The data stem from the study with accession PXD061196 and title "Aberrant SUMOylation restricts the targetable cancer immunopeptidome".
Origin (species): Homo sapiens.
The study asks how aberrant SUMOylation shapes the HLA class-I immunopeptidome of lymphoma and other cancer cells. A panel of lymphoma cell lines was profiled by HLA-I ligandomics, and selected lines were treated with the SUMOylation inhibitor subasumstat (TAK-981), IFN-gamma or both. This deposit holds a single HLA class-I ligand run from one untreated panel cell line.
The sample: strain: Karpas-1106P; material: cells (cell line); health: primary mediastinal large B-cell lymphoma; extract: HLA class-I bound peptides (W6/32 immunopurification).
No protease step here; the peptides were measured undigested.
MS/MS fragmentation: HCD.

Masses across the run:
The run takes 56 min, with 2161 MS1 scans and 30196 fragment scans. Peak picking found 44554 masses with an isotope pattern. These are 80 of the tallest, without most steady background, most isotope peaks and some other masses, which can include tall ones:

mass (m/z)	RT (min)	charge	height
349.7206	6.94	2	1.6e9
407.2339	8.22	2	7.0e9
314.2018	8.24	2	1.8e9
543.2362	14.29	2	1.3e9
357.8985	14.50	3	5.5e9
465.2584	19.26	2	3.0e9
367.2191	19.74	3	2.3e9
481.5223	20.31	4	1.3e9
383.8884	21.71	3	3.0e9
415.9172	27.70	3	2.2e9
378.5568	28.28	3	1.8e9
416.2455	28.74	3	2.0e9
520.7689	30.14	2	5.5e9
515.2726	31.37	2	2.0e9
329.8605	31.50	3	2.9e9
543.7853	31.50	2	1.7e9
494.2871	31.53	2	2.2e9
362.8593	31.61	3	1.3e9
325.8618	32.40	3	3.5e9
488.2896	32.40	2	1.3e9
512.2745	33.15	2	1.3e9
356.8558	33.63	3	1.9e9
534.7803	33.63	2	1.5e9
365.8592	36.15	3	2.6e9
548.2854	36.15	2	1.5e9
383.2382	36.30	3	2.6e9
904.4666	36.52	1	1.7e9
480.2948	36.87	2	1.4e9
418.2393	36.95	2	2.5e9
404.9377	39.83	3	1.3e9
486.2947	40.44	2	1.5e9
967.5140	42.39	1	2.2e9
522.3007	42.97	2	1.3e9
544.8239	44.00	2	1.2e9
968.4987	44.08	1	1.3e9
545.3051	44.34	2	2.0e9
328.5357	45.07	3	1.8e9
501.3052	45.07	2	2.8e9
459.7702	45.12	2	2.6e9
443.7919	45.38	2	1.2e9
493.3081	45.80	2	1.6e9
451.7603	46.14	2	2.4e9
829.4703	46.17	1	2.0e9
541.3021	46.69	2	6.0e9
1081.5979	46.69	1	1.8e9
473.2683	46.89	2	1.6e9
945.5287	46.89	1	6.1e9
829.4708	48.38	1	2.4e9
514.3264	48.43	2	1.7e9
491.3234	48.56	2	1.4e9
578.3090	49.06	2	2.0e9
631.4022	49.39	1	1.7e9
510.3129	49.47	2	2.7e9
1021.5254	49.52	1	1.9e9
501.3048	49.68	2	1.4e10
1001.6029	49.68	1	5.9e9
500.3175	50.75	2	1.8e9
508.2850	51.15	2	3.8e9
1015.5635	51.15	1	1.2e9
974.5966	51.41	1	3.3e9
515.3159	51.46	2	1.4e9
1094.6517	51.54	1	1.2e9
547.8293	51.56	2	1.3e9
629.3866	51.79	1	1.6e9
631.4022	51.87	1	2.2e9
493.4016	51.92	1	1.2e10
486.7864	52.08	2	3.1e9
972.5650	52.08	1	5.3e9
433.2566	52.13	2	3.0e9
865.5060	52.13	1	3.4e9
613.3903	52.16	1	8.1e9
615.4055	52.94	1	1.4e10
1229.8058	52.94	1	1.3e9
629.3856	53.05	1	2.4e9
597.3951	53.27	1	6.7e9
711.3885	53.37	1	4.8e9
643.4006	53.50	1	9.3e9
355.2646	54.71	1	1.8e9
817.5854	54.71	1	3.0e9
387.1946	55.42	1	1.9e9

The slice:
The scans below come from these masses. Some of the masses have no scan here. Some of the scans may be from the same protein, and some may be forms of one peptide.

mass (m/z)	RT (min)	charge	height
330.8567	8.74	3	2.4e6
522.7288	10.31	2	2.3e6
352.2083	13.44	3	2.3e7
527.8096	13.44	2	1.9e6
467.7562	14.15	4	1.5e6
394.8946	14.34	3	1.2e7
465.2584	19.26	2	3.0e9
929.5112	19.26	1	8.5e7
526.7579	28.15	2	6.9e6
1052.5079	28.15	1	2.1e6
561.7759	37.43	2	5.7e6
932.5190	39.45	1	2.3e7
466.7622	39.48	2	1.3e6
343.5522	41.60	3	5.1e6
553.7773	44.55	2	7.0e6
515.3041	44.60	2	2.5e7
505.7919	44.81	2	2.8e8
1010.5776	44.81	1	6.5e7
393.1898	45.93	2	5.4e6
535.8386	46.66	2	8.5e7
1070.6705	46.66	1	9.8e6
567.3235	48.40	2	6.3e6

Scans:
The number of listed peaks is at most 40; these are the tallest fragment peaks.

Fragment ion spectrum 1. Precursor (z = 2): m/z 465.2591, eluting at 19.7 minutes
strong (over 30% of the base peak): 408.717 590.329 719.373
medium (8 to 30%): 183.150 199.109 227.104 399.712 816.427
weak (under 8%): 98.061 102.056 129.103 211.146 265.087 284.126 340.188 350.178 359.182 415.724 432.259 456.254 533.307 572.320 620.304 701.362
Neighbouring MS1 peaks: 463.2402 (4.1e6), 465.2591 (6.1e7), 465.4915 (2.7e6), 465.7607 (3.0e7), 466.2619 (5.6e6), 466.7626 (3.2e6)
Call: LPEGTGRTV 99%
Annotated peaks: 408.72 = y8^2, 719.37 = y7, 590.33 = y6, 816.43 = y8, 227.10 = internal PE, 199.11 = internal PE-28, 399.71 = y8-18^2, 183.15 = a2, 211.15 = b2, 701.36 = y7-18, 533.31 = y5, 432.26 = y4, 340.19 = b3, 572.32 = y6-18, 284.13 = internal PEG, 456.25 = p-18^2, 102.06 = immonium E

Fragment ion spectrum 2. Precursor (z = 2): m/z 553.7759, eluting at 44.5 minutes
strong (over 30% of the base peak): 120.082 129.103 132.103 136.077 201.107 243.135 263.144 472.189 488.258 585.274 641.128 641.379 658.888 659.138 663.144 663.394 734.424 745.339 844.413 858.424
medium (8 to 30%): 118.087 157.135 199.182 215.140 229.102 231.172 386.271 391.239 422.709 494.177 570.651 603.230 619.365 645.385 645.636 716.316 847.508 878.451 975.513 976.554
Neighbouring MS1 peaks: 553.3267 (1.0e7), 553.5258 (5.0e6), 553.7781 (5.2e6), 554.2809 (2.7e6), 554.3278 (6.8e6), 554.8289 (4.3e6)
Call: MPMQDIKMI 99%
Annotated peaks: 132.10 = y1, 488.26 = y8^2, 844.41 = b7, 263.14 = y2, 472.19 = internal PMQD, 585.27 = internal PMQDI, 201.11 = a2, 603.23 = b5, 229.10 = b2, 975.51 = y8, 716.32 = b6, 878.45 = y7, 391.24 = y3, 422.71 = b7^2

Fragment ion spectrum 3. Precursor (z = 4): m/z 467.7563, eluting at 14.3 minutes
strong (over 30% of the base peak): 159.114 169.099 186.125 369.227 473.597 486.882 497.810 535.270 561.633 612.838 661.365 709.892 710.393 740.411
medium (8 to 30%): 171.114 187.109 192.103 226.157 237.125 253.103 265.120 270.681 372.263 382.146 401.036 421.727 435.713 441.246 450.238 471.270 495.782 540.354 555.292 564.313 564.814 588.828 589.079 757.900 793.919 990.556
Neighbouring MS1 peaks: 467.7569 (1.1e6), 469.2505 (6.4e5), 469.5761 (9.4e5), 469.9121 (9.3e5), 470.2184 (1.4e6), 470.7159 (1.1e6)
Call: GKYTPPPHHIGKGEPRP 99%
Annotated peaks: 661.37 = y12^2, 561.63 = y15^3, 369.23 = y3, 473.60 = y13^3, 612.84 = y11^2, 186.13 = b2, 710.39 = y13^2 isotope, 709.89 = y13^2, 169.10 = b2-17, 740.41 = y7, 237.13 = internal YT-28, 441.25 = y12^3, 564.81 = y10^2 isotope, 495.78 = y9^2, 564.31 = y10^2, 555.29 = y5, 450.24 = b4, 171.11 = internal IG, 990.56 = y9, 265.12 = internal YT

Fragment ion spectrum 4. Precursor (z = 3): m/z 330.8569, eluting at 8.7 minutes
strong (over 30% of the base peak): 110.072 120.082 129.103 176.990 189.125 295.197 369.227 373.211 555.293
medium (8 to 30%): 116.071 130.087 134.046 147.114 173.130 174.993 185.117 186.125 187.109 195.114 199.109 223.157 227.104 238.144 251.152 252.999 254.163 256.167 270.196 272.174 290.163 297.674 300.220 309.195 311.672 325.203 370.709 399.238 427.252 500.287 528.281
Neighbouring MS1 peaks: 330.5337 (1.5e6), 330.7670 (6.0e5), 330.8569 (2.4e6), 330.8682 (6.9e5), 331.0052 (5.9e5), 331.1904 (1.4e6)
Call: HIGKGEPRP 99%
Annotated peaks: 110.07 = immonium H, 369.23 = y3, 555.29 = y5, 223.16 = a2, 251.15 = b2, 272.17 = y2, 254.16 = y2-18, 370.71 = y7^2, 185.12 = y3^2, 427.25 = y8^2, 238.14 = b5-18^2, 290.16 = b3-18, 311.67 = b6^2, 116.07 = y1

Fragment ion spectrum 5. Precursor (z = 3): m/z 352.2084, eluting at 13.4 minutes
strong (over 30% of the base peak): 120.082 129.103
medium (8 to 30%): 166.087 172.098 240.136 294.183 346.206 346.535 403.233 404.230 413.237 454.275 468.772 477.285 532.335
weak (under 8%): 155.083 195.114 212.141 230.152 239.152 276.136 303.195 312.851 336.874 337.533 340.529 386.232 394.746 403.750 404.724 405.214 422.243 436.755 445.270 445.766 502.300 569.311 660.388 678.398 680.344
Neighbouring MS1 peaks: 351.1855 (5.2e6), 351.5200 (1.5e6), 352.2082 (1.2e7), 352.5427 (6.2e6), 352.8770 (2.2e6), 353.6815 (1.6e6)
Call: TKKQFQKF 99%
Annotated peaks: 120.08 = immonium F, 166.09 = y1, 346.54 = p-17^3, 477.29 = y7^2, 413.24 = y6^2, 294.18 = y2, 346.21 = p-18^3, 404.23 = y3-18, 468.77 = y7-17^2, 445.27 = b7^2, 405.21 = y3-17, 212.14 = b2-18, 276.14 = internal QF, 230.15 = b2, 680.34 = y5-17, 404.72 = y6-17^2, 569.31 = y4, 436.76 = b7-17^2, 422.24 = y3

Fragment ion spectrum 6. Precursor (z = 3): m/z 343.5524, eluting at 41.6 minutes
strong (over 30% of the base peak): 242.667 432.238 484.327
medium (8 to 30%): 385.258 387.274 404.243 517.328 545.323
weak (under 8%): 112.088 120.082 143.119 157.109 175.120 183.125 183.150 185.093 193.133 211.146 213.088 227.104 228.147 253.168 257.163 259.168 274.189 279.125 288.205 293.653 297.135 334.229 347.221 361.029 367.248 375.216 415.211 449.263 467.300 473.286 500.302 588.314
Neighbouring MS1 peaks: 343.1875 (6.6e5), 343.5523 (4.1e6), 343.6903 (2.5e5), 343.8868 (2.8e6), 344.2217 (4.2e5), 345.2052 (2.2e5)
Call: RAFGIPIRV 99%
Annotated peaks: 432.24 = b4, 484.33 = y4, 242.67 = y4^2, 517.33 = a5, 387.27 = y3, 404.24 = a4, 545.32 = b5, 375.22 = b3, 183.15 = internal IP-28, 274.19 = y2, 467.30 = y4-17, 367.25 = internal PIR, 347.22 = a3, 211.15 = internal IP, 415.21 = b4-17, 120.08 = immonium F, 257.16 = y2-17, 112.09 = immonium R-17, 228.15 = b2

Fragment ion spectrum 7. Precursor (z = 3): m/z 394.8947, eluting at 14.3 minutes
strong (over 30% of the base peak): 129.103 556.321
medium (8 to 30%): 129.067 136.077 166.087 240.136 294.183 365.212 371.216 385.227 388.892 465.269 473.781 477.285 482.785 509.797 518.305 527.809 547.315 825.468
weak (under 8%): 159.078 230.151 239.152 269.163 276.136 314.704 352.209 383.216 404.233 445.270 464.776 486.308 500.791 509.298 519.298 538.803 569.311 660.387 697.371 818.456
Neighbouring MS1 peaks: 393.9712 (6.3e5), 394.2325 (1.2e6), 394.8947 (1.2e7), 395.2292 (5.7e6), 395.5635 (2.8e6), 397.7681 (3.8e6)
Against scan 5, the neutral mass is about 128.06 Da heavier. Recurring here: that scan's y1, y2, y4 and y7^2. Moved by the same mass, divided by the ion's charge: that scan's b7^2 to 509.30 (b9^2 here).
Call: AGTKKQFQKF 99%
Annotated peaks: 556.32 = y9^2, 166.09 = y1, 371.22 = y9^3, 294.18 = y2, 388.89 = p-18^3, 547.32 = y9-18^2, 129.07 = b2, 527.81 = y8^2, 825.47 = y6, 477.29 = y7^2, 509.80 = b9^2 isotope, 509.30 = b9^2, 569.31 = y4, 276.14 = internal QF, 159.08 = internal GT, 230.15 = internal TK, 519.30 = y8-17^2, 404.23 = y3-18, 352.21 = y8^3, 697.37 = y5, 500.79 = b9-17^2, 486.31 = b5

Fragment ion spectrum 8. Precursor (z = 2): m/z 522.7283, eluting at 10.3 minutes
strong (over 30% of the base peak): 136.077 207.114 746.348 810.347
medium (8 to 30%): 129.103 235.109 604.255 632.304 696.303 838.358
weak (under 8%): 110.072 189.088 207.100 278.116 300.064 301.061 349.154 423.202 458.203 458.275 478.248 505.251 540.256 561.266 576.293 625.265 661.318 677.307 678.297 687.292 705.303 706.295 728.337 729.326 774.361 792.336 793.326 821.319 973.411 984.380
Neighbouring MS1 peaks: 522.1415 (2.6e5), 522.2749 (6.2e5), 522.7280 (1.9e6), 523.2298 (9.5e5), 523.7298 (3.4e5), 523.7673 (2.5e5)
Call: AYNARM(ox)DTS 99%
Annotated peaks: 207.11 = a2, 136.08 = immonium Y, 810.35 = y7, 746.35 = y7-64, 235.11 = b2, 696.30 = y6, 632.30 = y6-64, 838.36 = b7, 792.34 = y7-18, 625.27 = y5, 793.33 = y7-17, 774.36 = b7-64, 349.15 = b3, 207.10 = y2, 561.27 = y5-64, 278.12 = internal YN, 189.09 = y2-18, 973.41 = y8, 678.30 = y6-18, 576.29 = b5

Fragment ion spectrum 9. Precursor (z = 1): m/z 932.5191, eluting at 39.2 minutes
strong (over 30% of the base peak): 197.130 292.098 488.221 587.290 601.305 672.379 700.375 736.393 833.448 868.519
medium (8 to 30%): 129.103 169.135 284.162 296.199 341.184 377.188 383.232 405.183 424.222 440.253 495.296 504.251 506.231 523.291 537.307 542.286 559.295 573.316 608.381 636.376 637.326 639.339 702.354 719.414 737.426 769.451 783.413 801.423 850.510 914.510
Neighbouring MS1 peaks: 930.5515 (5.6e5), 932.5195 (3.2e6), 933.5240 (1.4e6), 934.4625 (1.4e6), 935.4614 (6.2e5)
Call: VPVSGM(ox)ITI 99%
Annotated peaks: 868.52 = p-64, 587.29 = b6, 700.38 = b7, 736.39 = y7, 833.45 = y8, 672.38 = a7, 488.22 = internal PVSGM(ox), 601.31 = internal PVSGM(ox)I, 292.10 = internal SGM(ox), 197.13 = b2, 801.42 = b8, 636.38 = b7-64, 523.29 = b6-64, 405.18 = internal SGM(ox)I, 783.41 = b8-18, 169.14 = a2, 383.23 = b4, 769.45 = y8-64, 440.25 = b5, 737.43 = b8-64, 914.51 = p-18, 637.33 = y6, 341.18 = internal PVSG, 559.30 = a6, 284.16 = internal PVS, 296.20 = b3

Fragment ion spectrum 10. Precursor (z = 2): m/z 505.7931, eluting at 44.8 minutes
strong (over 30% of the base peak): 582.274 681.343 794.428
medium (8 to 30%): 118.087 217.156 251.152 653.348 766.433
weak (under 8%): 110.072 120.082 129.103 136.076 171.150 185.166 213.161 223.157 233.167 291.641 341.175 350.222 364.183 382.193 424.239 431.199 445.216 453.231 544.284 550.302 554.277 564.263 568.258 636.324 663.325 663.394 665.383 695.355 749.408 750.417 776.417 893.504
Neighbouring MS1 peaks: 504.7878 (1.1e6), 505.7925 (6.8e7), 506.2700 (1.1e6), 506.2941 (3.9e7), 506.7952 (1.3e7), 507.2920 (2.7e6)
Call: HLMAEVIVV 99%
Annotated peaks: 681.34 = b6, 794.43 = b7, 582.27 = b5, 217.16 = y2, 118.09 = y1, 251.15 = b2, 653.35 = a6, 766.43 = a7, 110.07 = immonium H, 453.23 = b4, 223.16 = a2, 382.19 = b3, 364.18 = b3-18, 213.16 = internal VI, 185.17 = internal VI-28, 893.50 = b8, 554.28 = a5, 564.26 = b5-18, 431.20 = internal MAEV, 776.42 = b7-18, 341.18 = b6^2, 291.64 = b5^2, 445.22 = internal LMAE

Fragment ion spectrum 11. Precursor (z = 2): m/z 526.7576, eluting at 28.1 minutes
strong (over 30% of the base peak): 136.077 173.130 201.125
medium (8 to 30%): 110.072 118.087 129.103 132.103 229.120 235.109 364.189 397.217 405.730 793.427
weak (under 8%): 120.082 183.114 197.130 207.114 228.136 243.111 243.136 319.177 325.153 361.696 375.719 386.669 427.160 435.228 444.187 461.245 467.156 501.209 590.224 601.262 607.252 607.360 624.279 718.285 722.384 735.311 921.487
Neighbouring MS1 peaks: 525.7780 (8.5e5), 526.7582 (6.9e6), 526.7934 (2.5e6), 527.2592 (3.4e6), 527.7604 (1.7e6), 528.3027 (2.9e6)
Call: SLYAGSNNQV 90%
Annotated peaks: 173.13 = a2, 136.08 = immonium Y, 201.13 = b2, 364.19 = b3, 118.09 = y1, 229.12 = y2-17, 235.11 = internal YA, 228.14 = y2-18, 207.11 = internal YA-28, 444.19 = internal SNNQ, 435.23 = b4, 183.11 = b2-18, 601.26 = y6-17, 243.11 = internal NQ

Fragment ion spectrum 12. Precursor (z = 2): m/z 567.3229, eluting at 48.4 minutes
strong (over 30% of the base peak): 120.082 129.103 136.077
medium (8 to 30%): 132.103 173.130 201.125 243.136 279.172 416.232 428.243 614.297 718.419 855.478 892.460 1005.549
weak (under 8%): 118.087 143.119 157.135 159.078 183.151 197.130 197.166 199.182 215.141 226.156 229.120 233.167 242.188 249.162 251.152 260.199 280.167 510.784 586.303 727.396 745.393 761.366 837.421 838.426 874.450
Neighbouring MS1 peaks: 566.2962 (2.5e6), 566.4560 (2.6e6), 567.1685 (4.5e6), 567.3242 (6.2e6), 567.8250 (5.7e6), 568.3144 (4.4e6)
Call: KLFSLEHFL 99%
Annotated peaks: 120.08 = immonium F, 892.46 = y7, 132.10 = y1, 855.48 = b7, 428.24 = b7^2, 416.23 = y3, 1005.55 = y8, 718.42 = b6, 279.17 = y2, 745.39 = y6, 242.19 = b2, 874.45 = y7-18

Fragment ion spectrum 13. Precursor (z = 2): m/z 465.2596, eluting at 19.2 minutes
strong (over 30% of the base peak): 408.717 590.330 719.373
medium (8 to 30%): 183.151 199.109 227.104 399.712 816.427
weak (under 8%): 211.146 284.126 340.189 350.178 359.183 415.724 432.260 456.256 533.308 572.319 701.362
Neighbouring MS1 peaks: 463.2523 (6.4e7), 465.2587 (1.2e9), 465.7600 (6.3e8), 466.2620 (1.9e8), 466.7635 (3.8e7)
Same precursor as scan 1. Shared peaks include that scan's b2, b3, y4, y5, y6, y7, y8 and y8^2.
Call: LPEGTGRTV 99%
Annotated peaks: 408.72 = y8^2, 719.37 = y7, 590.33 = y6, 816.43 = y8, 227.10 = internal PE, 199.11 = internal PE-28, 399.71 = y8-18^2, 183.15 = a2, 211.15 = b2, 701.36 = y7-18, 432.26 = y4, 533.31 = y5, 284.13 = internal PEG, 340.19 = b3, 456.26 = p-18^2, 572.32 = y6-18

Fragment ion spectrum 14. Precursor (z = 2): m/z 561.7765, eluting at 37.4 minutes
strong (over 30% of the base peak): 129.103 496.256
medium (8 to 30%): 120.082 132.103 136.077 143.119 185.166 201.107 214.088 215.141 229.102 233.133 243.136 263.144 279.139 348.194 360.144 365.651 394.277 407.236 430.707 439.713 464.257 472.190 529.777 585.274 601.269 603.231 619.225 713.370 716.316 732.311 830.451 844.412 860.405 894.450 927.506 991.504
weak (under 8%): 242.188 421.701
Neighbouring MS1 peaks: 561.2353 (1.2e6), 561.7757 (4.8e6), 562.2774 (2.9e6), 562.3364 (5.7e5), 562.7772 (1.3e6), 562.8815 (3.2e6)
Against scan 2, the neutral mass is about 16.00 Da heavier. Shared peaks include scan 2's b2, b5, b6, b7 and y1. Moved by the same mass, divided by the ion's charge: that scan's y2 to 279.14, y3 to 407.24, y7 to 894.45, y8 to 991.50, y8^2 to 496.26.
Call: MPMQDIKM(ox)I 99%
Annotated peaks: 496.26 = y8^2, 201.11 = a2, 894.45 = y7, 464.26 = y8-64^2, 229.10 = b2, 991.50 = y8, 279.14 = y2, 215.14 = y2-64, 844.41 = b7, 407.24 = y3, 529.78 = p-64^2, 472.19 = internal PMQD, 585.27 = internal PMQDI, 132.10 = y1, 603.23 = b5, 927.51 = y8-64, 360.14 = b3, 713.37 = internal PMQDIK, 716.32 = b6, 830.45 = y7-64

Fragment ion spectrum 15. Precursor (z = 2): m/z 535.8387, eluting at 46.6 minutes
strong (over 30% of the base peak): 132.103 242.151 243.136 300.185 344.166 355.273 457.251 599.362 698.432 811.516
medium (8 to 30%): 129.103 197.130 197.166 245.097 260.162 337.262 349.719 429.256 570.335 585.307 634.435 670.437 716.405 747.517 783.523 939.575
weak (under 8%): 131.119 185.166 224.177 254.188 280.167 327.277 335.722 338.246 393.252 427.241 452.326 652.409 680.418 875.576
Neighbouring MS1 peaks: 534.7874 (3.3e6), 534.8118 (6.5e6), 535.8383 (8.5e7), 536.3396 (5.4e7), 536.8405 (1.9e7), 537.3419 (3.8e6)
Call: KLLPM(ox)VIQL 99%
Annotated peaks: 698.43 = b6, 242.15 = y2-18, 811.52 = b7, 243.14 = y2-17, 599.36 = b5, 457.25 = internal LPM(ox)V, 344.17 = internal PM(ox)V, 355.27 = b3, 132.10 = y1, 300.19 = b5^2, 260.16 = y2, 245.10 = internal PM(ox), 747.52 = b7-64, 716.41 = y6, 337.26 = b3-18, 585.31 = internal PM(ox)VIQ, 939.58 = b8, 670.44 = a6, 634.44 = b6-64, 783.52 = a7, 349.72 = b6^2, 452.33 = b4, 327.28 = a3, 652.41 = y6-64, 875.58 = b8-64, 338.25 = b3-17, 224.18 = b2-18, 680.42 = b6-18

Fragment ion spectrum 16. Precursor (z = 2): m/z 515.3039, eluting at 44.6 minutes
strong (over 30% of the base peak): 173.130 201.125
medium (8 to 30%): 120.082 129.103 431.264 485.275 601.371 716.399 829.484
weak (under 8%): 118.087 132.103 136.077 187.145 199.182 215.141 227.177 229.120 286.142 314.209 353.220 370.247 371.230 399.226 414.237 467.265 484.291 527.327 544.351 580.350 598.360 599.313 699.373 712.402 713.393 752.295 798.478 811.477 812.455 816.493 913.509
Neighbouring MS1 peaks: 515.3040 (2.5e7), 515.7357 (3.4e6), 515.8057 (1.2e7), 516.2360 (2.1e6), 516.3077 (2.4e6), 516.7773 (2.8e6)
Call: SLLDGIKANV 99%
Annotated peaks: 173.13 = a2, 201.13 = b2, 716.40 = y7, 829.48 = y8, 601.37 = y6, 431.26 = y4, 286.14 = y3-17, 118.09 = y1, 229.12 = internal LD, 414.24 = y4-17, 812.46 = y8-17, 314.21 = b3, 370.25 = internal GIKA, 699.37 = y7-17, 399.23 = internal LLDG, 199.18 = internal LL-28, 544.35 = y5, 798.48 = b8, 527.33 = y5-17, 811.48 = y8-18, 227.18 = internal LL

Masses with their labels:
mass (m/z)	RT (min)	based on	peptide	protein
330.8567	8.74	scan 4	HIGKGEPRP	NDUFS5
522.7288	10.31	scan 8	AYNARM(ox)DTS	ALYREF
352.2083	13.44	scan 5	TKKQFQKF	RPS11
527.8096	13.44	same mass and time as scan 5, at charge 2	TKKQFQKF	RPS11
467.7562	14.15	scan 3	GKYTPPPHHIGKGEPRP	NDUFS5
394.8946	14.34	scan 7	AGTKKQFQKF	RPS11
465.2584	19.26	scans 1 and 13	LPEGTGRTV	ALOX15
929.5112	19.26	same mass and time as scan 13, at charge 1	LPEGTGRTV	ALOX15
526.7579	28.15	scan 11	SLYAGSNNQV	ALOX15
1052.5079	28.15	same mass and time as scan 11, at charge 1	SLYAGSNNQV	ALOX15
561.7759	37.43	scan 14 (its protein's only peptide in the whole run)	MPMQDIKM(ox)I	PRAME (rests on one peptide)
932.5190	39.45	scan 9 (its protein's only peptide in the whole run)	VPVSGM(ox)ITI	NFYA (rests on one peptide)
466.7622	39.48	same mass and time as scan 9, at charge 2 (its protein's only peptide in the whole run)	VPVSGM(ox)ITI	NFYA (rests on one peptide)
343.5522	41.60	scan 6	RAFGIPIRV	CDK1
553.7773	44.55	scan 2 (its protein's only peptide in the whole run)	MPMQDIKMI	PRAME (rests on one peptide)
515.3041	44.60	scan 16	SLLDGIKANV	ALOX15
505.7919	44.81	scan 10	HLMAEVIVV	ALOX15
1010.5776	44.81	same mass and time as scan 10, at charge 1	HLMAEVIVV	ALOX15
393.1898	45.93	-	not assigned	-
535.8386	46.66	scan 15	KLLPM(ox)VIQL	ALOX15
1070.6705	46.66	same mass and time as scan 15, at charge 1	KLLPM(ox)VIQL	ALOX15
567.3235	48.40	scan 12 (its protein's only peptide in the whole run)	KLFSLEHFL	IRF5 (rests on one peptide)

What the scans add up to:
- Scans 1, 10, 11, 13, 15 and 16: 5 peptides of Polyunsaturated fatty acid lipoxygenase ALOX15 (ALOX15, P16050). These scans cover residues 13-22, 108-116, 279-288, 310-318 and 365-373 of its 662 residues.
- Scans 3 and 4: 2 peptides of NADH dehydrogenase [ubiquinone] iron-sulfur protein 5 (NDUFS5, O43920). These scans cover residues 90-106 of its 106 residues.
- Scans 5 and 7: 2 peptides of Small ribosomal subunit protein uS17 (RPS11, P62280). These scans cover residues 149-158 of its 158 residues.